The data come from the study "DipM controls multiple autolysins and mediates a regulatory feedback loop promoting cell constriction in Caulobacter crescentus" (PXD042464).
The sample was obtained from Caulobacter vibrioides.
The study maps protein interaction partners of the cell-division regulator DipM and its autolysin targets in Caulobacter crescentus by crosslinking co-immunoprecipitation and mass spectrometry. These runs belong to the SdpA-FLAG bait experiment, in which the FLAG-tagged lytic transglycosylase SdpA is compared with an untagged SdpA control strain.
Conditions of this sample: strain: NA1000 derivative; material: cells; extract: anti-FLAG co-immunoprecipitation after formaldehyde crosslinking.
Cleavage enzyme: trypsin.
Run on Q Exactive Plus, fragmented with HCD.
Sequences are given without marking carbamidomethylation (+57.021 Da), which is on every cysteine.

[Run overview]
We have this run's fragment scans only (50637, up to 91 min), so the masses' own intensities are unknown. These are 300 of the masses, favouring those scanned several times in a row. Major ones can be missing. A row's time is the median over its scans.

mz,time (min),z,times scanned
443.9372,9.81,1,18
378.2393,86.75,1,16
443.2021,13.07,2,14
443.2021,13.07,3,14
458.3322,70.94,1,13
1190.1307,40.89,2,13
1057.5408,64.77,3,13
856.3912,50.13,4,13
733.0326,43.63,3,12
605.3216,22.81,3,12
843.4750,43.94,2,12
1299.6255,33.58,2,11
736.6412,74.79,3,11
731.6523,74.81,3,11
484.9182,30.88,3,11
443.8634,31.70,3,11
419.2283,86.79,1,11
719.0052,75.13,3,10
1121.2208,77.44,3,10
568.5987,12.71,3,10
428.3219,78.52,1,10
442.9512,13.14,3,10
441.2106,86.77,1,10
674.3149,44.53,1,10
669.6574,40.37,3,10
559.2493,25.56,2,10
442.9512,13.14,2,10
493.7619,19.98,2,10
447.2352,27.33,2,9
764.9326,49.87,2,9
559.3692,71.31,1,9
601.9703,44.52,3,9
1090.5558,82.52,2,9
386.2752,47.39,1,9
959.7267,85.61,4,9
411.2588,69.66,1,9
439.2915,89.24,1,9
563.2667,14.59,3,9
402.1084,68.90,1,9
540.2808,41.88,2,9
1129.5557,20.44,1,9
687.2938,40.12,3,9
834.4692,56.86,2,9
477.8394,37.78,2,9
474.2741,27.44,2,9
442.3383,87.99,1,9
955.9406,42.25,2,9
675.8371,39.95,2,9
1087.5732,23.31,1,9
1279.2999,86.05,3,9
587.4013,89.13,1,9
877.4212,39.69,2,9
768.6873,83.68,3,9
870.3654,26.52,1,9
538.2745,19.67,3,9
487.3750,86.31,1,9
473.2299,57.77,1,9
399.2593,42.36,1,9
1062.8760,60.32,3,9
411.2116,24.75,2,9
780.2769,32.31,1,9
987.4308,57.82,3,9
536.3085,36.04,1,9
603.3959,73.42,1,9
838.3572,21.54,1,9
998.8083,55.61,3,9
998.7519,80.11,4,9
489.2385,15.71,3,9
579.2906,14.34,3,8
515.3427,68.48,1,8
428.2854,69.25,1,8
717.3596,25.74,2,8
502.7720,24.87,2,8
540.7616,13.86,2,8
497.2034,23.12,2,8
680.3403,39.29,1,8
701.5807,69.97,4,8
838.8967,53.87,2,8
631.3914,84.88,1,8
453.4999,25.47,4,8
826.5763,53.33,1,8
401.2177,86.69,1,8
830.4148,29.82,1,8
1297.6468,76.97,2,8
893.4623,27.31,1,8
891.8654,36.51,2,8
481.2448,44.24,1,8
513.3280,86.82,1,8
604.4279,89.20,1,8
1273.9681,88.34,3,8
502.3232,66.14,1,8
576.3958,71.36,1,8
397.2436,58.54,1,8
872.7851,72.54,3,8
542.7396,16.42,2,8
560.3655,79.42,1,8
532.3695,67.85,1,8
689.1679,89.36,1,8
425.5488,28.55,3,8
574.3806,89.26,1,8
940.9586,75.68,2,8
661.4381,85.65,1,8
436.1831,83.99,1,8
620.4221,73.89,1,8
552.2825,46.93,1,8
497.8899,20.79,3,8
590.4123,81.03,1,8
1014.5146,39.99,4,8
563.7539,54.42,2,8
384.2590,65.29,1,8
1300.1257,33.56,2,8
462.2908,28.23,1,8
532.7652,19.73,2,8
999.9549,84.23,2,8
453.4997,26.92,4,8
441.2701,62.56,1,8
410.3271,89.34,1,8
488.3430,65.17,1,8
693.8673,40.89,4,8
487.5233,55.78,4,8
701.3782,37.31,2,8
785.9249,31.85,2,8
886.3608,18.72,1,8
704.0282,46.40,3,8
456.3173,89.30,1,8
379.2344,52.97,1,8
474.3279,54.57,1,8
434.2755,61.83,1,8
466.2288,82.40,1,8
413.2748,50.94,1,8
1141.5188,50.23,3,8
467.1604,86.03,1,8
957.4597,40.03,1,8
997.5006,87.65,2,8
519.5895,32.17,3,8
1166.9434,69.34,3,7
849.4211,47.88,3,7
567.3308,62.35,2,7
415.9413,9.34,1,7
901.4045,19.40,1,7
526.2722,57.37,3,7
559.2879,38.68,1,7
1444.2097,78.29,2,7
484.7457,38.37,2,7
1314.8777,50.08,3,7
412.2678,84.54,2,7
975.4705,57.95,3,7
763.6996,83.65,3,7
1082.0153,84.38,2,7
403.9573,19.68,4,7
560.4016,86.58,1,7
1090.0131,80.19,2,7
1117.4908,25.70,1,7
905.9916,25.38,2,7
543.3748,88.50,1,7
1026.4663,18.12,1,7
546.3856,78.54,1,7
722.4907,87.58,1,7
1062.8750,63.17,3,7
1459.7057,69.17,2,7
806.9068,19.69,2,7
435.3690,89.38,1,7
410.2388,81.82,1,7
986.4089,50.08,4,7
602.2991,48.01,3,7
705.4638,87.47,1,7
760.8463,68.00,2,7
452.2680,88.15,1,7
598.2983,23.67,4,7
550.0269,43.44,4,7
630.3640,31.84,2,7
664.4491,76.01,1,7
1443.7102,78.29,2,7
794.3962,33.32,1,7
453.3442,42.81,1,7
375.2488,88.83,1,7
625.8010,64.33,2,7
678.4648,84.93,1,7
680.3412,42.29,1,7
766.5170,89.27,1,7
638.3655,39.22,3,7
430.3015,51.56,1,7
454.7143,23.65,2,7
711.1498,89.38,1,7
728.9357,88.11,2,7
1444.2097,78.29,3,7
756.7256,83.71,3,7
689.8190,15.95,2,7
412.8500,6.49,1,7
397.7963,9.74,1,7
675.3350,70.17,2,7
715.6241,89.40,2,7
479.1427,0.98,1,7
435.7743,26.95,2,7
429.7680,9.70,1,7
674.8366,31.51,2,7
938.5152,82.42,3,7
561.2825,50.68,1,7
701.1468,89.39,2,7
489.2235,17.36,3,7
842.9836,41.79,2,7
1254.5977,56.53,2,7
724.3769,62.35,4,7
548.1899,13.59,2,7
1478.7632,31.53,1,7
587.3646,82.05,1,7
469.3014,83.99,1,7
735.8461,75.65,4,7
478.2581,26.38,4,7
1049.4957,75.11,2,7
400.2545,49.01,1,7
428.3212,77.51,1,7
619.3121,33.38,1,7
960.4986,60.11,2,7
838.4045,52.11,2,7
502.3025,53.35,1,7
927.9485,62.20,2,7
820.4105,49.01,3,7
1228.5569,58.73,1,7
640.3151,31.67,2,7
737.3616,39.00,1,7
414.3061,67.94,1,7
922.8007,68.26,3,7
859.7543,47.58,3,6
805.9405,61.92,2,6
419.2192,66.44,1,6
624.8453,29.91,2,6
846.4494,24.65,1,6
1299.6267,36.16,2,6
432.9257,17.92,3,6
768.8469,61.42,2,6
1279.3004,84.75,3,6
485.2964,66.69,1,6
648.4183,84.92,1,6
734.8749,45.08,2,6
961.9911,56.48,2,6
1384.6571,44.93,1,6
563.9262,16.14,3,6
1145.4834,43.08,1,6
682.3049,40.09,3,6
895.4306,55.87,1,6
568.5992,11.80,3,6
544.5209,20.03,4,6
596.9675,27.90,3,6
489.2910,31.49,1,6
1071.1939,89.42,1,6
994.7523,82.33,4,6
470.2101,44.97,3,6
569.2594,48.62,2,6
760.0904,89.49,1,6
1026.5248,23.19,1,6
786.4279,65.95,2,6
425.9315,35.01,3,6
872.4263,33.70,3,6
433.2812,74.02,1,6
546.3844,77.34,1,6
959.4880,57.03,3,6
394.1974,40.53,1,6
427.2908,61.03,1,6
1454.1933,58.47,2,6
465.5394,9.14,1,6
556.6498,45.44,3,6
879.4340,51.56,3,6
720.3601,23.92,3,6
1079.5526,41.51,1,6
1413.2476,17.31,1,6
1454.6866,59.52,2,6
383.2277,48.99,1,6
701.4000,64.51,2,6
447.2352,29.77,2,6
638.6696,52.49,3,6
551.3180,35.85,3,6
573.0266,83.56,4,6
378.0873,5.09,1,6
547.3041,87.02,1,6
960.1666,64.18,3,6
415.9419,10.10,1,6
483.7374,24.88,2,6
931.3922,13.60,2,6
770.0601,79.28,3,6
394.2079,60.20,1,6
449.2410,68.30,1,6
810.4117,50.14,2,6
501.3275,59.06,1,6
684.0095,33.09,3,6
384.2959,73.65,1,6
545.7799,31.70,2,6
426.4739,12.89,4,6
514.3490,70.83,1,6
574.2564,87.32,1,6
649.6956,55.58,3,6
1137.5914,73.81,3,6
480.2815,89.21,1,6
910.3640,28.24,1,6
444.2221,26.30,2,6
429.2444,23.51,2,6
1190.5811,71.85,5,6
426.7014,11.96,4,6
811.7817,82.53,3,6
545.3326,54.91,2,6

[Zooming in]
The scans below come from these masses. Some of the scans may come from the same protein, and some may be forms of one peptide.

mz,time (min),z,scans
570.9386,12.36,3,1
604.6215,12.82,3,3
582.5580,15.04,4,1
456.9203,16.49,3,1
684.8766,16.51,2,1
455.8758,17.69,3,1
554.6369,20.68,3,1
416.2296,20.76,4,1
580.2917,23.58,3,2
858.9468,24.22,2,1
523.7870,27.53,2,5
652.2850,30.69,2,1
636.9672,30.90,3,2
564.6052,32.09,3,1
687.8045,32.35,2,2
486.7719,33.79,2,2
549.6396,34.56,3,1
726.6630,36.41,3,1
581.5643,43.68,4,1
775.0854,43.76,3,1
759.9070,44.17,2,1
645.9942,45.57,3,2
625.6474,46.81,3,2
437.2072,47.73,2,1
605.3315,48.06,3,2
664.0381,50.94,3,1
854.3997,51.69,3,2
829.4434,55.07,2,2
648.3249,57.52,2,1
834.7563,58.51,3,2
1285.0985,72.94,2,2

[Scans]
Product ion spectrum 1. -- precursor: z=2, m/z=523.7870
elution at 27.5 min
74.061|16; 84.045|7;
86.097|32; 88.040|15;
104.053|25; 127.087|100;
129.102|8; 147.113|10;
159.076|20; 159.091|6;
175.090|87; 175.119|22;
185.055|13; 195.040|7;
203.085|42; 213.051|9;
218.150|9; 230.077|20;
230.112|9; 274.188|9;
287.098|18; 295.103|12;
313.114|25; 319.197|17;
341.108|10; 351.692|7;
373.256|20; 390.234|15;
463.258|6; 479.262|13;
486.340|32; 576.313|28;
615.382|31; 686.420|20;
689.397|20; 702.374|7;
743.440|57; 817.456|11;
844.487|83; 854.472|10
Hits:
* AMTGAEIVVR	0.99
From: Acetolactate synthase (CCNA_02185, A0A0H3CA17)
Peak assignments: 74.061 [immonium T], 84.045 [immonium E-H2O], 86.097 [immonium L/I], 104.053 [immonium M], 159.076 [internal-TG], 175.090 [a(2)], 175.119 [y(1)], 203.085 [b(2)], 230.112 [internal-TGA], 274.188 [y(2)], 373.256 [y(3)], 479.262 [y(9)-H2O²⁺], 486.340 [y(4)], 615.382 [y(5)], 686.420 [y(6)], 743.440 [y(7)], 844.487 [y(8)]
Probably co-isolated: DNGAIWATAK (2+, m/z 523.77): 147.113 [y(1)], 218.150 [y(2)], 230.077 [b(2)], 287.098 [b(3)], 319.197 [y(3)], 390.234 [y(4)], 576.313 [y(5)], 689.397 [y(6)], 817.456 [y(8)]

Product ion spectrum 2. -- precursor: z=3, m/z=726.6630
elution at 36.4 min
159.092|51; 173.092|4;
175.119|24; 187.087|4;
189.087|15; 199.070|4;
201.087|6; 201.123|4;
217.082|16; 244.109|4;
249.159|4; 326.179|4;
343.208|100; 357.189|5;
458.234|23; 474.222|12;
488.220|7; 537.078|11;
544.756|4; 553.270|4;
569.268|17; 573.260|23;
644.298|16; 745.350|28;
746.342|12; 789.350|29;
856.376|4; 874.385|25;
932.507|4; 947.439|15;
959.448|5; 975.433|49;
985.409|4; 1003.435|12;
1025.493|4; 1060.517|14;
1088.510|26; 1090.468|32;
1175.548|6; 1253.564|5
Hits:
* AERPDYGWLSEETADDPAR	0.99
From: 3'-phosphoadenosine-5'-phosphosulfate (PAPS) 3'-phosphatase family protein (CCNA_00310, A0A0H3C399)
Peak assignments: 159.092 [immonium W], 173.092 [a(2)], 175.119 [y(1)], 189.087 [internal-SE-CO], 199.070 [internal-SE-H2O], 201.087 [b(2)], 201.123 [internal-LS], 217.082 [internal-SE], 244.109 [internal-GW], 326.179 [y(3)-NH3], 343.208 [y(3)], 357.189 [b(3)], 458.234 [y(4)], 488.220 [b(8)²⁺], 544.756 [b(9)²⁺], 569.268 [b(5)], 573.260 [y(5)], 644.298 [y(6)], 745.350 [y(7)], 789.350 [b(7)], 856.376 [y(8)-H2O], 874.385 [y(8)], 947.439 [a(8)], 975.433 [b(8)], 985.409 [y(9)-H2O], 1003.435 [y(9)], 1060.517 [a(9)], 1088.510 [b(9)], 1090.468 [y(10)], 1175.548 [b(10)]

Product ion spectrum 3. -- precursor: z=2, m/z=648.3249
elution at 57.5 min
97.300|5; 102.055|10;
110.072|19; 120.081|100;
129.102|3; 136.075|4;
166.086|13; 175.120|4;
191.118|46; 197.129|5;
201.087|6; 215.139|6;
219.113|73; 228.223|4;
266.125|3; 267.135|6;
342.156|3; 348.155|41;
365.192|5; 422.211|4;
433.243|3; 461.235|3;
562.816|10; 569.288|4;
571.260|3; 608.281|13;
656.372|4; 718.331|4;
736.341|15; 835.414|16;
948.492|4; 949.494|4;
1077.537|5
Hits:
* FAEIVGAHGFTF	0.99
From: Biotin carboxylase (CCNA_01961, A0A0H3CAS3)
Peak assignments: 102.055 [immonium E], 110.072 [immonium H], 120.081 [immonium F], 166.086 [y(1)], 191.118 [a(2)], 201.087 [internal-AE], 219.113 [b(2)], 266.125 [internal-GAH], 267.135 [y(2)], 342.156 [internal-HGF], 348.155 [b(3)], 365.192 [internal-VGAH], 433.243 [a(4)], 461.235 [b(4)], 608.281 [y(5)], 718.331 [y(7)-H2O], 736.341 [y(7)], 835.414 [y(8)], 948.492 [y(9)], 949.494 [y(9) 13C], 1077.537 [y(10)]

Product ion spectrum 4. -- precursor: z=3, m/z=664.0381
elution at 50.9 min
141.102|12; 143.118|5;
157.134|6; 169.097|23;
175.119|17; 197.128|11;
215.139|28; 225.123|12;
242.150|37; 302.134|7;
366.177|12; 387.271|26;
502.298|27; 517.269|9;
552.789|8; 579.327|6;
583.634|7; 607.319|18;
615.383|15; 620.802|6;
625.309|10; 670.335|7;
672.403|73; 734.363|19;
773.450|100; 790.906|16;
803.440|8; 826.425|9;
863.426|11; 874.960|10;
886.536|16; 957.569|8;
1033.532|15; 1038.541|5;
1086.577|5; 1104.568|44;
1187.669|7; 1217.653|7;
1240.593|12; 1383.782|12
Hits:
* LQVEHPVTEAITGIDLVR	0.99
From: Biotin carboxylase (CCNA_01961, A0A0H3CAS3)
Peak assignments: 175.119 [y(1)], 197.128 [internal-PV], 215.139 [internal-IT], 225.123 [b(2)-NH3], 242.150 [b(2)], 302.134 [internal-TEA], 366.177 [internal-VEH], 387.271 [y(3)], 502.298 [y(4)], 517.269 [b(9)²⁺], 552.789 [b(10)²⁺], 579.327 [a(5)], 607.319 [b(5)], 615.383 [y(5)], 672.403 [y(6)], 773.450 [y(7)], 803.440 [b(7)], 886.536 [y(8)], 957.569 [y(9)], 1033.532 [b(9)], 1104.568 [b(10)], 1187.669 [y(11)], 1217.653 [b(11)], 1383.782 [y(13)]

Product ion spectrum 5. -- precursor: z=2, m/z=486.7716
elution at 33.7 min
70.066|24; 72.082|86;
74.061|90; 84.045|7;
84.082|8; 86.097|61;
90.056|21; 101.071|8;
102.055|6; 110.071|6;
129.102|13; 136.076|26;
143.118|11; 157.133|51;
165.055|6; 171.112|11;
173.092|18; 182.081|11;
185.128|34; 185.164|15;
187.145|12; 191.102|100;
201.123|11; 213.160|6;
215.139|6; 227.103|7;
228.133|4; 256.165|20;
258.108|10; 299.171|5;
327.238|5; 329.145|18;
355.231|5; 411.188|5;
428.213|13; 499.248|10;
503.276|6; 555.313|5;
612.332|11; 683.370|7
Hits:
* ALAVQEAVTA	0.99
From: Threonine--tRNA ligase (thrS, B8GZS7)
Peak assignments: 72.082 [immonium V], 74.061 [immonium T], 84.045 [immonium E-H2O], 86.097 [immonium L/I], 90.056 [y(1)], 101.071 [immonium Q], 102.055 [immonium E], 143.118 [internal-AV-CO], 157.133 [a(2)], 171.112 [internal-AV], 173.092 [y(2)-H2O], 185.128 [b(2)], 191.102 [y(2)], 201.123 [internal-VT], 228.133 [internal-VQ], 256.165 [b(3)], 258.108 [internal-QE], 299.171 [internal-AVQ], 327.238 [a(4)], 329.145 [internal-QEA], 355.231 [b(4)], 428.213 [internal-AVQE], 612.332 [b(6)], 683.370 [b(7)]

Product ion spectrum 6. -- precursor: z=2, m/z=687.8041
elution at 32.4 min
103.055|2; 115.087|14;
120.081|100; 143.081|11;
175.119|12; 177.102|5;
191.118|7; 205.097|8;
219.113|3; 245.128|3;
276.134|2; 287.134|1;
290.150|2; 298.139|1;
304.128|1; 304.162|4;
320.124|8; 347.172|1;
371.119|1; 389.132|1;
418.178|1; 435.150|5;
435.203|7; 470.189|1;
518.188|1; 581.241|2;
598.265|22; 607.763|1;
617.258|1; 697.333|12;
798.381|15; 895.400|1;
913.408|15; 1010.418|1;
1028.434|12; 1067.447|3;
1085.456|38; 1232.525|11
Hits:
* AAFGDDTVYMER	0.99
From: Biotin carboxylase (CCNA_01961, A0A0H3CAS3)
Peak assignments: 115.087 [a(2)], 120.081 [immonium F], 143.081 [b(2)], 175.119 [y(1)], 177.102 [internal-FG-CO], 191.118 [internal-AF-CO], 205.097 [internal-FG], 219.113 [internal-AF], 276.134 [internal-AFG], 287.134 [y(2)-NH3], 290.150 [b(3)], 304.162 [y(2)], 320.124 [internal-FGD], 347.172 [b(4)], 389.132 [internal-GDDT], 418.178 [y(3)-NH3], 435.150 [internal-FGDD], 435.203 [y(3)], 581.241 [y(4)-NH3], 598.265 [y(4)], 607.763 [y(10)-H2O²⁺], 697.333 [y(5)], 798.381 [y(6)], 895.400 [y(7)-H2O], 913.408 [y(7)], 1010.418 [y(8)-H2O], 1028.434 [y(8)], 1067.447 [y(9)-H2O], 1085.456 [y(9)], 1232.525 [y(10)]

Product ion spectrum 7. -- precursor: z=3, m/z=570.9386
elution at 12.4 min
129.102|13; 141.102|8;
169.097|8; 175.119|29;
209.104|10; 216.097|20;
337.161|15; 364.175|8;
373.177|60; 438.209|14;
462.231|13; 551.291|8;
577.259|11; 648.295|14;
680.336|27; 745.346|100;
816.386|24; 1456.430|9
Hits:
* AHQTIESQAPADTADR	0.99
From: Acetolactate synthase (CCNA_02185, A0A0H3CA17)
Peak assignments: 141.102 [internal-AP-CO], 169.097 [internal-AP], 175.119 [y(1)], 209.104 [b(2)], 216.097 [internal-SQ], 337.161 [b(3)], 364.175 [y(7)-H2O²⁺], 373.177 [y(7)²⁺], 438.209 [b(4)], 462.231 [y(4)], 551.291 [b(5)], 577.259 [y(5)], 648.295 [y(6)], 680.336 [b(6)], 745.346 [y(7)], 816.386 [y(8)]

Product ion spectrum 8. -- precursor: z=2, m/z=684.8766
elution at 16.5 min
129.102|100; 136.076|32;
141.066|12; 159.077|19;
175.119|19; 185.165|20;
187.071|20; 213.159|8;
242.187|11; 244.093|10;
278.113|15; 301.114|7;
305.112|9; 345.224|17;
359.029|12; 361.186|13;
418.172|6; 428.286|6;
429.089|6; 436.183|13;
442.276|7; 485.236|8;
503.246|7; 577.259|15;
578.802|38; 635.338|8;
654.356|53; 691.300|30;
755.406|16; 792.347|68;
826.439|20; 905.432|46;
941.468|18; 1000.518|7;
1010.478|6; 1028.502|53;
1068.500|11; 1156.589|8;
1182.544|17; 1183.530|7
Hits:
* VLKSDATPPDVAR	0.99
From: Threonine--tRNA ligase (thrS, B8GZS7)
Peak assignments: 175.119 [y(1)], 185.165 [a(2)], 213.159 [b(2)], 345.224 [y(3)], 428.286 [b(4)], 578.802 [y(11)²⁺], 635.338 [y(12)²⁺], 654.356 [y(6)], 755.406 [y(7)], 826.439 [y(8)], 941.468 [y(9)], 1028.502 [y(10)], 1156.589 [y(11)]

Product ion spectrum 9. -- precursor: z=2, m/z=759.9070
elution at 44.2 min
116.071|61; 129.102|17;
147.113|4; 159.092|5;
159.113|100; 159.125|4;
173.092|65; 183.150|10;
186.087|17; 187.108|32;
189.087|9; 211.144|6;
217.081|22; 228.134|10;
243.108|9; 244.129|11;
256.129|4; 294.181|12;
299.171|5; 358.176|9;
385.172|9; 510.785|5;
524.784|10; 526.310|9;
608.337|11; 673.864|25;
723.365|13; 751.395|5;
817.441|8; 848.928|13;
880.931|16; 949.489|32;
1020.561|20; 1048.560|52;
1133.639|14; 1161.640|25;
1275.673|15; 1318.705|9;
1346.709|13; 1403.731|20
Hits:
* RPIFYTGGGVINAGP	0.90
From: Acetolactate synthase (CCNA_02185, A0A0H3CA17)
Peak assignments: 116.071 [y(1)], 173.092 [y(2)], 183.150 [internal-PI-CO], 186.087 [internal-NA], 211.144 [internal-PI], 228.134 [internal-IN], 243.108 [internal-NAG], 244.129 [y(3)], 299.171 [internal-INA], 358.176 [y(4)], 524.784 [b(10)²⁺], 673.864 [b(13)²⁺], 751.395 [precursor-NH3²⁺], 817.441 [b(7)-H2O], 949.489 [b(9)], 1020.561 [a(10)], 1048.560 [b(10)], 1133.639 [a(11)], 1161.640 [b(11)], 1275.673 [b(12)], 1346.709 [b(13)], 1403.731 [b(14)]

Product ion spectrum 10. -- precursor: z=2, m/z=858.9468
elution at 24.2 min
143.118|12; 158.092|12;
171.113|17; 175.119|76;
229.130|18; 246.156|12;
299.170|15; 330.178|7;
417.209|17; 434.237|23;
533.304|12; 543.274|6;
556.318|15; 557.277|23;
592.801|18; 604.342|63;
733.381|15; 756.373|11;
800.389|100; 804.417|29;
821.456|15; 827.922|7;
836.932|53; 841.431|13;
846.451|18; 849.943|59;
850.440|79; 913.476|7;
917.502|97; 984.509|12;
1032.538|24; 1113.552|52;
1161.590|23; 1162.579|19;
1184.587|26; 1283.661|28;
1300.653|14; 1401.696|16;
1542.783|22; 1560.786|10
Hits:
* VAQTREDLAEAVSTAR	0.99
From: Biotin carboxylase (CCNA_01961, A0A0H3CAS3)
Peak assignments: 143.118 [a(2)], 158.092 [y(1)-NH3], 171.113 [b(2)], 175.119 [y(1)], 229.130 [y(2)-NH3], 246.156 [y(2)], 299.170 [b(3)], 330.178 [y(3)-NH3], 417.209 [y(4)-NH3], 434.237 [y(4)], 533.304 [y(5)], 556.318 [b(5)], 557.277 [b(10)²⁺], 592.801 [b(11)²⁺], 604.342 [y(6)], 733.381 [y(7)], 800.389 [b(7)], 804.417 [y(8)], 849.943 [precursor-H2O²⁺], 850.440 [precursor-NH3²⁺], 913.476 [b(8)], 917.502 [y(9)], 984.509 [b(9)], 1032.538 [y(10)], 1113.552 [b(10)], 1161.590 [y(11)], 1184.587 [b(11)], 1283.661 [b(12)], 1300.653 [y(12)-NH3], 1401.696 [y(13)-NH3], 1542.783 [b(15)]

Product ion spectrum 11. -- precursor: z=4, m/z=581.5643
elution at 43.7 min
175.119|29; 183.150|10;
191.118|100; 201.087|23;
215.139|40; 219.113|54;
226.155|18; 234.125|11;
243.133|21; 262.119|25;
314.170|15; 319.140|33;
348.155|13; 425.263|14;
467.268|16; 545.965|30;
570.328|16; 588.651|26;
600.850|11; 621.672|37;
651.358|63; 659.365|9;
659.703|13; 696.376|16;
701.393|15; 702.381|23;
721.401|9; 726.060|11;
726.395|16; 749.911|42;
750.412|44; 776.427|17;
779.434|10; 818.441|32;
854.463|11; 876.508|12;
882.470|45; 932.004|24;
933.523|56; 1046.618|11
Hits:
* FAEIVGAHGFTFIGPKPEHIR	0.99
From: Biotin carboxylase (CCNA_01961, A0A0H3CAS3)
Peak assignments: 175.119 [y(1)], 191.118 [a(2)], 201.087 [internal-AE], 215.139 [internal-EI-CO], 219.113 [b(2)], 226.155 [internal-PK], 243.133 [internal-EI], 314.170 [internal-AEI], 348.155 [b(3)], 425.263 [y(3)], 467.268 [y(8)²⁺], 545.965 [y(14)³⁺], 588.651 [y(16)³⁺], 621.672 [y(17)³⁺], 651.358 [y(5)], 659.365 [y(18)³⁺], 659.703 [y(18)³⁺ 13C], 702.381 [y(19)³⁺], 721.401 [y(12)²⁺], 726.060 [y(20)³⁺], 726.395 [y(20)³⁺ 13C], 749.911 [y(13)²⁺], 750.412 [y(13)²⁺ 13C], 818.441 [y(14)²⁺], 876.508 [y(7)], 882.470 [y(16)²⁺], 932.004 [y(17)²⁺], 933.523 [y(8)], 1046.618 [y(9)]

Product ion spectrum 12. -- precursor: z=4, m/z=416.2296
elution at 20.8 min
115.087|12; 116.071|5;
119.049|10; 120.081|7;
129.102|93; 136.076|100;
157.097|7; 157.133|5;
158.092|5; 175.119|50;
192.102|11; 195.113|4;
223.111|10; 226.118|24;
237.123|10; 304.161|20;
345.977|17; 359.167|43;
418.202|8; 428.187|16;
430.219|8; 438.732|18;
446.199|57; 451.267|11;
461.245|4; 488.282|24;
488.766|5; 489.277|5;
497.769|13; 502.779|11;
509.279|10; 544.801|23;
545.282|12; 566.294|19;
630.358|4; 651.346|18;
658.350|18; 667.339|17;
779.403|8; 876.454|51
Hits:
* RSDSVIKPQYAIER	0.99
From: Acetolactate synthase (CCNA_02185, A0A0H3CA17)
Peak assignments: 136.076 [immonium Y], 158.092 [y(1)-NH3], 175.119 [y(1)], 226.118 [internal-PQ], 304.161 [y(2)], 359.167 [b(3)], 418.202 [a(4)], 428.187 [b(4)-H2O], 430.219 [y(7)-NH3²⁺], 438.732 [y(7)²⁺], 446.199 [b(4)], 488.282 [y(4)], 497.769 [b(9)-NH3²⁺], 502.779 [y(8)²⁺], 630.358 [a(6)], 651.346 [y(5)], 658.350 [b(6)], 779.403 [y(6)], 876.454 [y(7)]

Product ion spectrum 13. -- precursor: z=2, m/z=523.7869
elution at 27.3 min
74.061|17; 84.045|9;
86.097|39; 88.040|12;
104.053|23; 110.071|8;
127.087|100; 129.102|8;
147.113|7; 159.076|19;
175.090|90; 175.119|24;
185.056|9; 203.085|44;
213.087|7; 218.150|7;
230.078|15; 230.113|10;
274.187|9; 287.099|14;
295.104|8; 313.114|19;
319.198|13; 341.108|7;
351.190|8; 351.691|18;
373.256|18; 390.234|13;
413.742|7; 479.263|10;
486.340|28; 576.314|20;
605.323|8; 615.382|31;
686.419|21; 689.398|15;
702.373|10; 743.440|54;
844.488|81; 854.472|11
Same precursor as scan 1 and at about the same time. The peaks in common include that scan's y(1), y(2), y(3), y(4), y(5), y(6), y(7) and y(8).
Hits:
* AMTGAEIVVR	0.99
From: Acetolactate synthase (CCNA_02185, A0A0H3CA17)
Peak assignments: 74.061 [immonium T], 84.045 [immonium E-H2O], 86.097 [immonium L/I], 104.053 [immonium M], 159.076 [internal-TG], 175.090 [a(2)], 175.119 [y(1)], 203.085 [b(2)], 230.113 [internal-TGA], 274.187 [y(2)], 373.256 [y(3)], 413.742 [y(8)-H2O²⁺], 479.263 [y(9)-H2O²⁺], 486.340 [y(4)], 615.382 [y(5)], 686.419 [y(6)], 743.440 [y(7)], 844.488 [y(8)]
Probably co-isolated: DNGAIWATAK (2+, m/z 523.77): 147.113 [y(1)], 218.150 [y(2)], 230.078 [b(2)], 287.099 [b(3)], 319.198 [y(3)], 390.234 [y(4)], 576.314 [y(5)], 689.398 [y(6)]

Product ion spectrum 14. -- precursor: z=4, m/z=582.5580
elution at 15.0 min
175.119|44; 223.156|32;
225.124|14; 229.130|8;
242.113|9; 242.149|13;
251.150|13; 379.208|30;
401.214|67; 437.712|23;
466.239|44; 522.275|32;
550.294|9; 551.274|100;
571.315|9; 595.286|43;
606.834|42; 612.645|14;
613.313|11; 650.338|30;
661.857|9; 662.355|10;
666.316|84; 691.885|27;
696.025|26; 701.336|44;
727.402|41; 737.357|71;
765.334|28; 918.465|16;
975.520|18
Hits:
* LQHILVRHEQGAAHAAEGYAR	0.99
From: Acetolactate synthase (CCNA_02185, A0A0H3CA17)
Peak assignments: 175.119 [y(1)], 223.156 [internal-HI-CO], 225.124 [b(2)-NH3], 229.130 [y(2)-NH3], 242.149 [b(2)], 251.150 [internal-HI], 379.208 [b(3)], 437.712 [y(8)²⁺], 466.239 [y(4)], 522.275 [y(19)⁴⁺], 595.286 [y(5)], 612.645 [y(17)³⁺], 650.338 [y(18)³⁺], 666.316 [y(6)], 691.885 [b(12)²⁺], 696.025 [y(19)³⁺], 727.402 [b(13)²⁺], 737.357 [y(7)], 918.465 [y(17)²⁺]

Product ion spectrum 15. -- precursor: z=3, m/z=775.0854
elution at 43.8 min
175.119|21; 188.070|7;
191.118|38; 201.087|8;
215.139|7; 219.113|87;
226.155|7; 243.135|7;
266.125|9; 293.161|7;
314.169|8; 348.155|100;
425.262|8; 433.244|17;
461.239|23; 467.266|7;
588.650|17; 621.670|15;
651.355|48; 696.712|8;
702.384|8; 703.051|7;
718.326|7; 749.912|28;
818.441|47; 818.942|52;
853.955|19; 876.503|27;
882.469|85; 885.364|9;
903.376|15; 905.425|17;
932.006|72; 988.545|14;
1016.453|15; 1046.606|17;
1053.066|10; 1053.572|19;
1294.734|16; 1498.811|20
Same neutral mass as scan 11, in a different charge state and at about the same time. Recurring here: scan 11's y(7), y(8)²⁺, y(9), y(13)²⁺, y(14)²⁺, y(16)²⁺, y(17)²⁺ and y(19)³⁺.
Hits:
* FAEIVGAHGFTFIGPKPEHIR	0.99
From: Biotin carboxylase (CCNA_01961, A0A0H3CAS3)
Peak assignments: 175.119 [y(1)], 191.118 [a(2)], 201.087 [internal-AE], 215.139 [internal-EI-CO], 219.113 [b(2)], 226.155 [internal-PK], 243.135 [internal-EI], 266.125 [internal-GAH], 314.169 [internal-AEI], 348.155 [b(3)], 425.262 [y(3)], 433.244 [a(4)], 461.239 [b(4)], 467.266 [y(8)²⁺], 651.355 [y(5)], 702.384 [y(19)³⁺], 749.912 [y(13)²⁺], 818.441 [y(14)²⁺], 818.942 [y(14)²⁺ 13C], 853.955 [y(15)²⁺], 876.503 [y(7)], 882.469 [y(16)²⁺], 932.006 [y(17)²⁺], 988.545 [y(18)²⁺], 1046.606 [y(9)], 1053.066 [y(19)²⁺], 1053.572 [y(19)²⁺ 13C], 1294.734 [y(11)], 1498.811 [y(13)]

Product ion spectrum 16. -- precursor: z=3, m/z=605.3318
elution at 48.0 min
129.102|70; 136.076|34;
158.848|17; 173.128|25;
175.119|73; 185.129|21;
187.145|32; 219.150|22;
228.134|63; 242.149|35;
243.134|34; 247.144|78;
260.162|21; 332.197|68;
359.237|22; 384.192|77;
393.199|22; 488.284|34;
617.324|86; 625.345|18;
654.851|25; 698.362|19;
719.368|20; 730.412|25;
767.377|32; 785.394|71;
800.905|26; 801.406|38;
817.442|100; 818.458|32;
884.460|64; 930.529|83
Hits:
* RLGGEGQSVLSLEEALR	0.99
From: Threonine--tRNA ligase (thrS, B8GZS7)
Peak assignments: 175.119 [y(1)], 185.129 [internal-AL], 228.134 [internal-LGG], 243.134 [internal-LE], 359.237 [y(3)], 384.192 [b(8)-H2O²⁺], 393.199 [b(8)²⁺], 488.284 [y(4)], 617.324 [y(5)], 654.851 [b(13)-H2O²⁺], 698.362 [b(7)], 719.368 [b(14)-H2O²⁺], 730.412 [y(6)], 767.377 [b(8)-H2O], 785.394 [b(8)], 817.442 [y(7)], 884.460 [b(9)], 930.529 [y(8)]

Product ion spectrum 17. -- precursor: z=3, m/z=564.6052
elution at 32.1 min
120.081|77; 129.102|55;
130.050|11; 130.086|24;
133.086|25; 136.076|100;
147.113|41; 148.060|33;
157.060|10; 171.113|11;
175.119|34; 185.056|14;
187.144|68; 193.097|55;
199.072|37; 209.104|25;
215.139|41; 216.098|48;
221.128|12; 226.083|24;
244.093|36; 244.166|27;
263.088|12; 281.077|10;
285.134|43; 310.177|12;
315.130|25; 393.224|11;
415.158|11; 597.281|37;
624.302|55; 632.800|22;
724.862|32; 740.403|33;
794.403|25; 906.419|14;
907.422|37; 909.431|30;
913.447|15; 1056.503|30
Hits:
* NEAIAHFDGIGEQYK	0.99
From: Threonine--tRNA ligase (thrS, B8GZS7)
Peak assignments: 120.081 [immonium F], 129.102 [y(1)-H2O], 130.086 [y(1)-NH3], 136.076 [immonium Y], 147.113 [y(1)], 171.113 [internal-GI], 209.104 [internal-AH], 216.098 [a(2)], 226.083 [b(2)-H2O], 244.093 [b(2)], 285.134 [internal-HF], 310.177 [y(2)], 315.130 [b(3)], 393.224 [internal-AIAH], 597.281 [y(10)²⁺], 624.302 [y(5)], 632.800 [y(11)²⁺], 724.862 [y(13)²⁺], 794.403 [y(7)], 909.431 [y(8)], 1056.503 [y(9)]

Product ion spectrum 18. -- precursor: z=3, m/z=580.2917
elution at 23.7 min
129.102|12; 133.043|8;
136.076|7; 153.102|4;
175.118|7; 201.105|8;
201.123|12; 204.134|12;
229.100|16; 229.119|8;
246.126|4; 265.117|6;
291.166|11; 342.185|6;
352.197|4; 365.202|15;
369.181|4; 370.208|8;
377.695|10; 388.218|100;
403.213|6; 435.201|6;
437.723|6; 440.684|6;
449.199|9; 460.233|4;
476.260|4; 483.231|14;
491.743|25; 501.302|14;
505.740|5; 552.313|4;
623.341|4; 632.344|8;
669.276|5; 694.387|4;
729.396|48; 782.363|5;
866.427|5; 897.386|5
Hits:
* VEKHENCLPMIPSGK	0.99
From: Acetolactate synthase (CCNA_02185, A0A0H3CA17)
Peak assignments: 129.102 [y(1)-H2O], 133.043 [immonium C(cam)], 201.105 [internal-PM-CO], 201.123 [a(2)], 204.134 [y(2)], 229.100 [internal-PM], 229.119 [b(2)], 291.166 [y(3)], 342.185 [internal-LPM], 365.202 [y(7)²⁺], 369.181 [b(6)²⁺], 370.208 [y(4)-H2O], 388.218 [y(4)], 440.684 [b(7)-NH3²⁺], 449.199 [b(7)²⁺], 476.260 [b(4)-H2O], 501.302 [y(5)], 505.740 [b(8)²⁺], 632.344 [y(6)], 729.396 [y(7)], 897.386 [b(7)]

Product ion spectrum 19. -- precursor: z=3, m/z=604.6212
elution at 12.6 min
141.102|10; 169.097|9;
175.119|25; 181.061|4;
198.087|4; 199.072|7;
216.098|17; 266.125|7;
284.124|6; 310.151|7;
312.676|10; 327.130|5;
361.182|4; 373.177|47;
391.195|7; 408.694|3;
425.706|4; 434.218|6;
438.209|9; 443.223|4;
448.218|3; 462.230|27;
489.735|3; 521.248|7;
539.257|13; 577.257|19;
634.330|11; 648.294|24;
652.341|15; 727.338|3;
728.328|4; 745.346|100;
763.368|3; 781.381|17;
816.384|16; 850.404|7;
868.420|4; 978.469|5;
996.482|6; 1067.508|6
Against scan 7, the neutral mass is about 101.05 Da heavier. Recurring here: scan 7's y(1), y(4), y(5), y(6), y(7), y(7)²⁺ and y(8). Moved by the same mass: that scan's b(2) to 310.151 (b(3) here), b(3) to 438.209 (b(4) here), b(4) to 539.257 (b(5) here), b(5) to 652.341 (b(6) here), b(6) to 781.381 (b(7) here).
Hits:
* TAHQTIESQAPADTADR	0.99
From: Acetolactate synthase (CCNA_02185, A0A0H3CA17)
Peak assignments: 141.102 [internal-AP-CO], 169.097 [internal-AP], 175.119 [y(1)], 198.087 [internal-SQ-H2O], 216.098 [internal-SQ], 266.125 [internal-HQ], 284.124 [internal-PAD], 310.151 [b(3)], 361.182 [y(3)], 373.177 [y(7)²⁺], 391.195 [b(7)²⁺], 408.694 [y(8)²⁺], 425.706 [b(8)-H2O²⁺], 438.209 [b(4)], 462.230 [y(4)], 489.735 [b(9)-H2O²⁺], 521.248 [b(5)-H2O], 539.257 [b(5)], 577.257 [y(5)], 634.330 [b(6)-H2O], 648.294 [y(6)], 652.341 [b(6)], 727.338 [y(7)-H2O], 745.346 [y(7)], 763.368 [b(7)-H2O], 781.381 [b(7)], 816.384 [y(8)], 850.404 [b(8)-H2O], 868.420 [b(8)], 978.469 [b(9)-H2O], 996.482 [b(9)], 1067.508 [b(10)]

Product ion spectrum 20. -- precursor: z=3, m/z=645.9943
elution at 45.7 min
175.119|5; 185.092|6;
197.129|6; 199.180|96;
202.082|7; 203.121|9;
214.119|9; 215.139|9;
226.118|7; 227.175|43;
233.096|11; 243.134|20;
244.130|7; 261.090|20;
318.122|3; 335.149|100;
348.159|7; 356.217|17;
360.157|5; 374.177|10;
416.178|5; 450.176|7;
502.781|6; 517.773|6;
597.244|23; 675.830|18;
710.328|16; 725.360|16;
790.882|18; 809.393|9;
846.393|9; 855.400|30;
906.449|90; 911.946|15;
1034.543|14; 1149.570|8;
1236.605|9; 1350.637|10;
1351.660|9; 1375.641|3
Hits:
* ILEMVNSDKPVIFDCR	0.99
From: Acetolactate synthase (CCNA_02185, A0A0H3CA17)
Peak assignments: 175.119 [y(1)], 197.129 [internal-PV], 199.180 [a(2)], 202.082 [internal-NS], 214.119 [internal-VN], 215.139 [internal-LE-CO], 227.175 [b(2)], 233.096 [internal-EM-CO], 243.134 [internal-LE], 244.130 [internal-DK], 261.090 [internal-EM], 318.122 [y(2)-NH3], 335.149 [y(2)], 356.217 [b(3)], 360.157 [internal-EMV], 374.177 [internal-LEM], 416.178 [internal-VNSD], 450.176 [y(3)], 517.773 [y(8)²⁺], 597.244 [y(4)], 675.830 [y(11)²⁺], 710.328 [y(5)], 725.360 [y(12)²⁺], 790.882 [y(13)²⁺], 809.393 [y(6)], 846.393 [y(14)-H2O²⁺], 855.400 [y(14)²⁺], 906.449 [y(7)], 911.946 [y(15)²⁺], 1034.543 [y(8)], 1149.570 [y(9)], 1236.605 [y(10)], 1350.637 [y(11)]

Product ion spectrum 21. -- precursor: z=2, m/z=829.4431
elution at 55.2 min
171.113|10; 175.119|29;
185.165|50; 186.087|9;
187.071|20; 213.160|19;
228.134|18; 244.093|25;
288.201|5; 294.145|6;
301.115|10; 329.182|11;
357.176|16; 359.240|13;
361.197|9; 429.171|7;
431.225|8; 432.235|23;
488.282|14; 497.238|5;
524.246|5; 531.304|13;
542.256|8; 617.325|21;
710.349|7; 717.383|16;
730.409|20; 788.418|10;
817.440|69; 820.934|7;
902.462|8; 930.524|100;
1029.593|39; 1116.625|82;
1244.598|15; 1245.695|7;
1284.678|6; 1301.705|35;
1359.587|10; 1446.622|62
Against scan 16, the neutral mass is about 156.10 Da lighter. The peaks in common include scan 16's y(1), y(3), y(4), y(5), y(6), y(7) and y(8). Moved by the same mass: scan 16's b(7) to 542.256 (b(6) here).
Hits:
* LGGEGQSVLSLEEALR	0.99
From: Threonine--tRNA ligase (thrS, B8GZS7)
Peak assignments: 171.113 [b(2)], 175.119 [y(1)], 185.165 [internal-VL-CO], 186.087 [internal-GQ], 187.071 [internal-GE], 213.160 [internal-VL], 228.134 [b(3)], 244.093 [internal-GGE], 288.201 [y(2)], 301.115 [internal-GGEG], 329.182 [a(4)], 357.176 [b(4)], 359.240 [y(3)], 488.282 [y(4)], 524.246 [b(6)-H2O], 542.256 [b(6)], 617.325 [y(5)], 710.349 [b(8)-H2O], 730.409 [y(6)], 817.440 [y(7)], 820.934 [precursor-NH3²⁺], 930.524 [y(8)], 1029.593 [y(9)], 1116.625 [y(10)], 1284.678 [y(12)-NH3], 1301.705 [y(12)]

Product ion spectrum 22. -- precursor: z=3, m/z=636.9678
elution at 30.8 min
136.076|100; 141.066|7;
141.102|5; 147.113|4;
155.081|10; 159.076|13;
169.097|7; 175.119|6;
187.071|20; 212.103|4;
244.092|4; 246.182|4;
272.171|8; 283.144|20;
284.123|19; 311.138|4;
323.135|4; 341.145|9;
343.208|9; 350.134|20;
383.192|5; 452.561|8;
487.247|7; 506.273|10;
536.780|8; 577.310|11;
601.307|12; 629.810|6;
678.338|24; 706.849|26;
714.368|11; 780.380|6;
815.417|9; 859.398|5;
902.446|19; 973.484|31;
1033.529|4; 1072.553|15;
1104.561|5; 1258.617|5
Hits:
* GEYFGPGEVASTHAYAPR	0.99
From: Acetolactate synthase (CCNA_02185, A0A0H3CA17)
Peak assignments: 136.076 [immonium Y], 141.102 [internal-AP-CO], 155.081 [internal-GP], 159.076 [a(2)], 169.097 [internal-AP], 175.119 [y(1)], 187.071 [b(2)], 212.103 [internal-GPG], 272.171 [y(2)], 283.144 [internal-YF-CO], 284.123 [internal-PGE], 311.138 [internal-YF], 341.145 [internal-GPGE], 343.208 [y(3)], 350.134 [b(3)], 383.192 [internal-PGEV], 487.247 [y(9)²⁺], 506.273 [y(4)], 536.780 [y(10)²⁺], 577.310 [y(5)], 601.307 [y(11)²⁺], 629.810 [y(12)²⁺], 678.338 [y(13)²⁺], 706.849 [y(14)²⁺], 714.368 [y(6)], 780.380 [y(15)²⁺], 815.417 [y(7)], 902.446 [y(8)], 973.484 [y(9)], 1072.553 [y(10)], 1258.617 [y(12)]

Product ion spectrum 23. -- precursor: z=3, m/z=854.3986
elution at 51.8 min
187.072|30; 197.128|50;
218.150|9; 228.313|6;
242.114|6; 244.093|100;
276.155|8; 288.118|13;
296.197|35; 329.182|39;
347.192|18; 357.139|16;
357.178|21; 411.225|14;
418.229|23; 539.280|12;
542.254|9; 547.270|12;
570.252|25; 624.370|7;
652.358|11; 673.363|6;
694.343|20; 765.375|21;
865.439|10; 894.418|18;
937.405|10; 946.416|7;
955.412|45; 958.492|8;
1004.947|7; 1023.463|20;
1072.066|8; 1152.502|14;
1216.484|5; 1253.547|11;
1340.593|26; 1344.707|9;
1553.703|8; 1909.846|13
Hits:
* DAGIPVVPGSDGGVSTEEEAFEAAEK	0.99
From: Biotin carboxylase (CCNA_01961, A0A0H3CAS3)
Peak assignments: 187.072 [b(2)], 197.128 [internal-PV], 242.114 [internal-PGS], 244.093 [b(3)], 276.155 [y(2)], 296.197 [internal-PVV], 329.182 [y(3)-H2O], 347.192 [y(3)], 357.139 [internal-PGSD], 357.178 [b(4)], 418.229 [y(4)], 547.270 [y(5)], 624.370 [a(7)], 652.358 [b(7)], 694.343 [y(6)], 765.375 [y(7)], 894.418 [y(8)], 946.416 [y(19)-H2O²⁺], 955.412 [y(19)²⁺], 1004.947 [y(20)²⁺], 1023.463 [y(9)], 1152.502 [y(10)], 1253.547 [y(11)], 1340.593 [y(12)], 1553.703 [y(15)], 1909.846 [y(19)]

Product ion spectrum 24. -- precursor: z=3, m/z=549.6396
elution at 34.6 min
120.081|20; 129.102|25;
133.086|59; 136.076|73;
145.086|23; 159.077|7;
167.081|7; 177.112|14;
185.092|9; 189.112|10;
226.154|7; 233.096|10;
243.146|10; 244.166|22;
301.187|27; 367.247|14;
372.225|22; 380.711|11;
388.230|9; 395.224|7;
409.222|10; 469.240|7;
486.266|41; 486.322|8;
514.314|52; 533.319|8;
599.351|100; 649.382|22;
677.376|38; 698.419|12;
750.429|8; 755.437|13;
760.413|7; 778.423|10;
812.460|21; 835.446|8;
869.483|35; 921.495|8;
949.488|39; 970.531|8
Relative to scan 9, this peptide measures about 128.10 Da heavier. Shared peaks include scan 9's b(9). Shifted by that mass: that scan's y(1) to 244.166 (y(2) here), y(2) to 301.187 (y(3) here), y(3) to 372.225 (y(4) here), y(4) to 486.266 (y(5) here).
Hits:
* RPIFYTGGGVINAGPK	0.99
From: Acetolactate synthase (CCNA_02185, A0A0H3CA17)
Peak assignments: 120.081 [immonium F], 129.102 [y(1)-H2O], 136.076 [immonium Y], 159.077 [internal-TG], 226.154 [y(2)-H2O], 244.166 [y(2)], 301.187 [y(3)], 367.247 [b(3)], 372.225 [y(4)], 380.711 [b(6)-H2O²⁺], 409.222 [b(7)-H2O²⁺], 469.240 [y(5)-NH3], 486.266 [y(5)], 486.322 [a(4)], 514.314 [b(4)], 599.351 [y(6)], 649.382 [a(5)], 677.376 [b(5)], 698.419 [y(7)], 750.429 [a(6)], 755.437 [y(8)], 760.413 [b(6)-H2O], 778.423 [b(6)], 812.460 [y(9)], 835.446 [b(7)], 869.483 [y(10)], 921.495 [a(9)], 949.488 [b(9)], 970.531 [y(11)]

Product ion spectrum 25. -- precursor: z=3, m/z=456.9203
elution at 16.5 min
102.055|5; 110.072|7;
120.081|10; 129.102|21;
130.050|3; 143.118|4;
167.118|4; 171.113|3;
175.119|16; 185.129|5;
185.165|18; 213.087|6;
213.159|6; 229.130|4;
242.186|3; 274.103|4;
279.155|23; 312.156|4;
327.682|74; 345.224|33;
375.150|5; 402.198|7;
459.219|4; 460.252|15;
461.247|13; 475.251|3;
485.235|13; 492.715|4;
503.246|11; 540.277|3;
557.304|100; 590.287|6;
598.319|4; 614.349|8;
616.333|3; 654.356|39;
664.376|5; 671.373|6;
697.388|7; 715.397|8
Same neutral mass as scan 8, in a different charge state and at about the same time. Recurring here: scan 8's b(2), y(1), y(3) and y(6).
Hits:
* VLKSDATPPDVAR	0.99
From: Threonine--tRNA ligase (thrS, B8GZS7)
Peak assignments: 143.118 [internal-VA-CO], 171.113 [internal-VA], 175.119 [y(1)], 185.165 [a(2)], 213.087 [internal-PD], 213.159 [b(2)], 229.130 [y(2)-NH3], 242.186 [internal-LK], 274.103 [internal-SDA], 279.155 [y(5)²⁺], 312.156 [internal-PDV], 327.682 [y(6)²⁺], 345.224 [y(3)], 375.150 [internal-SDAT], 402.198 [internal-KSDA], 460.252 [y(4)], 540.277 [y(5)-NH3], 557.304 [y(5)], 614.349 [b(6)], 654.356 [y(6)], 697.388 [b(7)-H2O], 715.397 [b(7)]

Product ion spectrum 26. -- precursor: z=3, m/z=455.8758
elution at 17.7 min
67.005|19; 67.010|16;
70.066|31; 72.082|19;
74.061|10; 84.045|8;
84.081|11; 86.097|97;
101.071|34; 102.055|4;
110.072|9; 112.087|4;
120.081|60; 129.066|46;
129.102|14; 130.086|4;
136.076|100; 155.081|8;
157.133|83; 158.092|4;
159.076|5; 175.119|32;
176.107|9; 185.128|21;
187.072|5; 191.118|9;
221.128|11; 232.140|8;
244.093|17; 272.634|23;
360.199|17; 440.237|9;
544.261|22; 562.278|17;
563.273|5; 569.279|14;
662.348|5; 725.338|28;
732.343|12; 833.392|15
Hits:
* AGADAFTYEQHR	0.99
From: TonB-dependent receptor (CCNA_01585, A0A0H3C7T0)
Peak assignments: 74.061 [immonium T], 84.045 [immonium E-H2O], 101.071 [a(2)], 102.055 [immonium E], 110.072 [immonium H], 112.087 [immonium R-NH3], 120.081 [immonium F], 129.066 [b(2)], 136.076 [immonium Y], 158.092 [y(1)-NH3], 175.119 [y(1)], 244.093 [internal-GAD], 440.237 [y(3)], 569.279 [y(4)], 732.343 [y(5)], 833.392 [y(6)]

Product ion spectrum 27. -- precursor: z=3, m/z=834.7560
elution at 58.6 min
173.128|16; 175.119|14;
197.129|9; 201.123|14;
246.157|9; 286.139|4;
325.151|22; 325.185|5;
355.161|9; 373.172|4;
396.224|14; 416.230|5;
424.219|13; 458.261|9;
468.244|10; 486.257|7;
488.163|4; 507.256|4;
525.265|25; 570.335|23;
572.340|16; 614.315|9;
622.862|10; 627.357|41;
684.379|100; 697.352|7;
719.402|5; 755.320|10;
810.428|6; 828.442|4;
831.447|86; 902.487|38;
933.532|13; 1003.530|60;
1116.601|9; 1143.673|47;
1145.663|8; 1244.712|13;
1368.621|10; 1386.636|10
Hits:
* SIDGLQTIDEGEGAITAFGGPVQAR	0.99
From: Phosphonates import ATP-binding protein PhnC (phnC, Q9AB70)
Peak assignments: 173.128 [a(2)], 175.119 [y(1)], 197.129 [internal-PV], 201.123 [b(2)], 246.157 [y(2)], 286.139 [internal-IDG], 325.185 [internal-PVQ], 355.161 [b(4)-H2O], 373.172 [b(4)], 396.224 [internal-PVQA], 416.230 [y(8)²⁺], 458.261 [a(5)], 468.244 [b(5)-H2O], 486.257 [b(5)], 570.335 [y(5)], 614.315 [b(6)], 627.357 [y(6)], 684.379 [y(7)], 697.352 [b(7)-H2O], 810.428 [b(8)-H2O], 828.442 [b(8)], 831.447 [y(8)], 902.487 [y(9)], 1003.530 [y(10)], 1368.621 [b(14)-H2O], 1386.636 [b(14)]

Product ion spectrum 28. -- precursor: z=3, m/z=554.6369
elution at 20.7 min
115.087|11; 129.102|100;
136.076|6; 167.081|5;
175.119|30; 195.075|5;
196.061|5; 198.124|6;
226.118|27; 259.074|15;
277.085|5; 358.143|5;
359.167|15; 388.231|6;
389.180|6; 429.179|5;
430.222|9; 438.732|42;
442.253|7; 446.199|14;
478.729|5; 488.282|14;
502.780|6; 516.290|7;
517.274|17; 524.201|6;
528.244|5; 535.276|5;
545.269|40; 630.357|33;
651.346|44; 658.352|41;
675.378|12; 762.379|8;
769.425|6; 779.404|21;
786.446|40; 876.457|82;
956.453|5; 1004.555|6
Same neutral mass as scan 12, in a different charge state and at about the same time. Shared peaks include scan 12's b(6), y(1), y(4), y(5), y(6), y(7), y(7)²⁺ and y(8)²⁺.
Hits:
* RSDSVIKPQYAIER	0.99
From: Acetolactate synthase (CCNA_02185, A0A0H3CA17)
Peak assignments: 136.076 [immonium Y], 175.119 [y(1)], 198.124 [internal-PQ-CO], 226.118 [internal-PQ], 359.167 [b(3)], 389.180 [internal-PQY], 430.222 [y(7)-NH3²⁺], 438.732 [y(7)²⁺], 442.253 [b(8)²⁺], 446.199 [b(4)], 488.282 [y(4)], 502.780 [y(8)²⁺], 517.274 [a(5)], 528.244 [b(5)-NH3], 545.269 [b(5)], 630.357 [a(6)], 651.346 [y(5)], 658.352 [b(6)], 762.379 [y(6)-NH3], 769.425 [b(7)-NH3], 779.404 [y(6)], 786.446 [b(7)], 876.457 [y(7)], 1004.555 [y(8)]

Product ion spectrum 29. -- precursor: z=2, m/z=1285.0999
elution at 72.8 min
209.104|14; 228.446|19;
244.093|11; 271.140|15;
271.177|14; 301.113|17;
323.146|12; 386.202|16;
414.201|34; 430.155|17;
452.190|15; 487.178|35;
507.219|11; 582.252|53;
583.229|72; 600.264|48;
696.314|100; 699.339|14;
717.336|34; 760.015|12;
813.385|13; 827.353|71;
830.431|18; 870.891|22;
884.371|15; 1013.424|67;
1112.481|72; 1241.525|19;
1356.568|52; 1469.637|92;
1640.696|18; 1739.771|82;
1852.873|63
Hits:
* AHNEMIMGEVEDIGNVIGEDGAGLV	0.99
From: Acetolactate synthase (CCNA_02185, A0A0H3CA17)
Peak assignments: 209.104 [b(2)], 244.093 [internal-NE], 271.140 [internal-GNV], 301.113 [internal-DGAG], 323.146 [b(3)], 452.190 [b(4)], 583.229 [b(5)], 696.314 [b(6)], 699.339 [y(8)-H2O], 717.336 [y(8)], 827.353 [b(7)], 830.431 [y(9)], 884.371 [b(8)], 1013.424 [b(9)], 1112.481 [b(10)], 1241.525 [b(11)], 1356.568 [b(12)], 1469.637 [b(13)], 1640.696 [b(15)], 1739.771 [b(16)], 1852.873 [b(17)]

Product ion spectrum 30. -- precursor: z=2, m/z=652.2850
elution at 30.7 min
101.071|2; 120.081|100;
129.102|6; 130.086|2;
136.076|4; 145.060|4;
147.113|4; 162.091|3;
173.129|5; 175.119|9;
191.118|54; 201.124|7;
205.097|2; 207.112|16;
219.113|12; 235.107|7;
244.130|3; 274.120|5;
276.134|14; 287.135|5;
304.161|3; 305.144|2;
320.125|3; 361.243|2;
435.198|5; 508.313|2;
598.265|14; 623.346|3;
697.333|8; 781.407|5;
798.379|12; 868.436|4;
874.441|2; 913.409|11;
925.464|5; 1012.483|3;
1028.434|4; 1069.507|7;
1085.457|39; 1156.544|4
Compared with scan 6, the neutral mass is about 71.04 Da lighter. Recurring here: scan 6's y(2), y(3), y(4), y(5), y(6), y(7), y(8) and y(9). Moved by the same mass: that scan's b(3) to 219.113 (b(2) here), b(4) to 276.134 (b(3) here).
Hits:
* AFGDDTVYMER	0.99
From: Biotin carboxylase (CCNA_01961, A0A0H3CAS3)
Peak assignments: 120.081 [immonium F], 136.076 [immonium Y], 173.129 [internal-TV-CO], 175.119 [y(1)], 191.118 [a(2)], 201.124 [internal-TV], 205.097 [internal-FG], 219.113 [b(2)], 276.134 [b(3)], 287.135 [y(2)-NH3], 304.161 [y(2)], 320.125 [internal-FGD], 435.198 [y(3)], 598.265 [y(4)], 697.333 [y(5)], 798.379 [y(6)], 913.409 [y(7)], 1028.434 [y(8)], 1085.457 [y(9)]

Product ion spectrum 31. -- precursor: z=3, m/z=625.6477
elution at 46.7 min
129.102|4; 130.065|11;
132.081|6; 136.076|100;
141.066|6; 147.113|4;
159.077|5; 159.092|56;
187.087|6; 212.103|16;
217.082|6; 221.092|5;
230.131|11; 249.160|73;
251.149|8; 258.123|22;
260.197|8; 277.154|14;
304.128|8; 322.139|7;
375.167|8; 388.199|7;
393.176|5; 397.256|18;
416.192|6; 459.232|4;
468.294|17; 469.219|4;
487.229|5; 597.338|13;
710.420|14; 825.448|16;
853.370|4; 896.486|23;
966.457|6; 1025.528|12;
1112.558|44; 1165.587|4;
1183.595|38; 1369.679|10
Hits:
* IYGTAWASEADLEAHLK	0.99
From: Threonine--tRNA ligase (thrS, B8GZS7)
Peak assignments: 129.102 [y(1)-H2O], 136.076 [immonium Y], 141.066 [internal-GT-H2O], 147.113 [y(1)], 159.077 [internal-GT], 159.092 [immonium W], 217.082 [internal-SE], 221.092 [internal-YG], 230.131 [internal-AW-CO], 249.160 [a(2)], 251.149 [internal-HL], 258.123 [internal-AW], 260.197 [y(2)], 277.154 [b(2)], 304.128 [internal-YGT-H2O], 322.139 [internal-YGT], 393.176 [internal-YGTA], 397.256 [y(3)], 416.192 [internal-GTAW], 468.294 [y(4)], 597.338 [y(5)], 710.420 [y(6)], 825.448 [y(7)], 896.486 [y(8)], 1025.528 [y(9)], 1112.558 [y(10)], 1165.587 [y(11)-H2O], 1183.595 [y(11)], 1369.679 [y(12)]

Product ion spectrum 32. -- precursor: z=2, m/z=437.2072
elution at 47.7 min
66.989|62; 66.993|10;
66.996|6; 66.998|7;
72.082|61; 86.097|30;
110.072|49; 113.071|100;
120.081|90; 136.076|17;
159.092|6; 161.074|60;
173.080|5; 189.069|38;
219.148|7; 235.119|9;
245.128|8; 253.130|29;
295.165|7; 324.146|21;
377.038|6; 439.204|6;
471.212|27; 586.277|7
Hits:
* GMVFWHP	0.75
* something unlisted	0.25
From: Threonine--tRNA ligase (thrS, B8GZS7), if the peptide is right
Peak assignments: 72.082 [immonium V], 110.072 [immonium H], 120.081 [immonium F], 159.092 [immonium W], 161.074 [a(2)], 189.069 [b(2)], 235.119 [y(2)-H2O], 253.130 [y(2)], 324.146 [internal-WH], 439.204 [y(3)], 471.212 [internal-FWH], 586.277 [y(4)]

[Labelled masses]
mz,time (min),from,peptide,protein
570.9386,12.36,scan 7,AHQTIESQAPADTADR,Acetolactate synthase (A0A0H3CA17)
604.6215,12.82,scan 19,TAHQTIESQAPADTADR,Acetolactate synthase (A0A0H3CA17)
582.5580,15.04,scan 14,LQHILVRHEQGAAHAAEGYAR,Acetolactate synthase (A0A0H3CA17)
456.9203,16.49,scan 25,VLKSDATPPDVAR,thrS
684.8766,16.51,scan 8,VLKSDATPPDVAR,thrS
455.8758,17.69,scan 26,AGADAFTYEQHR,TonB-dependent receptor (A0A0H3C7T0)
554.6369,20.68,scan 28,RSDSVIKPQYAIER,Acetolactate synthase (A0A0H3CA17)
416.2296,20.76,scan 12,RSDSVIKPQYAIER,Acetolactate synthase (A0A0H3CA17)
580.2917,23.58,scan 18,VEKHENCLPMIPSGK,Acetolactate synthase (A0A0H3CA17)
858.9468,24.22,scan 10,VAQTREDLAEAVSTAR,Biotin carboxylase (A0A0H3CAS3)
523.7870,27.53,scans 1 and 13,AMTGAEIVVR,Acetolactate synthase (A0A0H3CA17)
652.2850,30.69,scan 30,AFGDDTVYMER,Biotin carboxylase (A0A0H3CAS3)
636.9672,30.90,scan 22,GEYFGPGEVASTHAYAPR,Acetolactate synthase (A0A0H3CA17)
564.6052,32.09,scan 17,NEAIAHFDGIGEQYK,thrS
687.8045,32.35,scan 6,AAFGDDTVYMER,Biotin carboxylase (A0A0H3CAS3)
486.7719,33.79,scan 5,ALAVQEAVTA,thrS
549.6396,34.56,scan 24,RPIFYTGGGVINAGPK,Acetolactate synthase (A0A0H3CA17)
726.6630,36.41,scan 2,AERPDYGWLSEETADDPAR,3'-phosphoadenosine-5'-phosphosulfate (PAPS) 3'-phosphatase family protein (A0A0H3C399)
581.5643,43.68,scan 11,FAEIVGAHGFTFIGPKPEHIR,Biotin carboxylase (A0A0H3CAS3)
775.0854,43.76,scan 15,FAEIVGAHGFTFIGPKPEHIR,Biotin carboxylase (A0A0H3CAS3)
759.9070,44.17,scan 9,RPIFYTGGGVINAGP,Acetolactate synthase (A0A0H3CA17)
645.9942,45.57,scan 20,ILEMVNSDKPVIFDCR,Acetolactate synthase (A0A0H3CA17)
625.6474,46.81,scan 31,IYGTAWASEADLEAHLK,thrS
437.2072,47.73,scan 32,GMVFWHP (uncertain),"thrS, if the peptide is right"
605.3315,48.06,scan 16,RLGGEGQSVLSLEEALR,thrS
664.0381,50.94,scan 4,LQVEHPVTEAITGIDLVR,Biotin carboxylase (A0A0H3CAS3)
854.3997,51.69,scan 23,DAGIPVVPGSDGGVSTEEEAFEAAEK,Biotin carboxylase (A0A0H3CAS3)
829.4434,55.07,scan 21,LGGEGQSVLSLEEALR,thrS
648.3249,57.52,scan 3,FAEIVGAHGFTF,Biotin carboxylase (A0A0H3CAS3)
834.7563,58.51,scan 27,SIDGLQTIDEGEGAITAFGGPVQAR,phnC
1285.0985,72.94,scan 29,AHNEMIMGEVEDIGNVIGEDGAGLV,Acetolactate synthase (A0A0H3CA17)

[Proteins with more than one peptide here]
- Scans 1, 7, 9, 12, 13, 14, 18, 19, 20, 22, 24, 28 and 29: 11 peptides of Acetolactate synthase (CCNA_02185, A0A0H3CA17). These scans cover residues 2-28, 59-79, 186-203, 223-238, 384-397 and 546-601 of its 601 residues.
- Scans 3, 4, 6, 10, 11, 15, 23 and 30: 7 peptides of Biotin carboxylase (CCNA_01961, A0A0H3CAS3). These scans cover residues 91-111, 125-150, 170-185, 190-201 and 292-309 of its 448 residues.
- Scans 5, 8, 16, 17, 21, 25 and 31: 6 peptides of Threonine--tRNA ligase (thrS, B8GZS7). These scans cover residues 147-161, 223-239 and 616-655 of its 655 residues. Scan 32 may belong here too.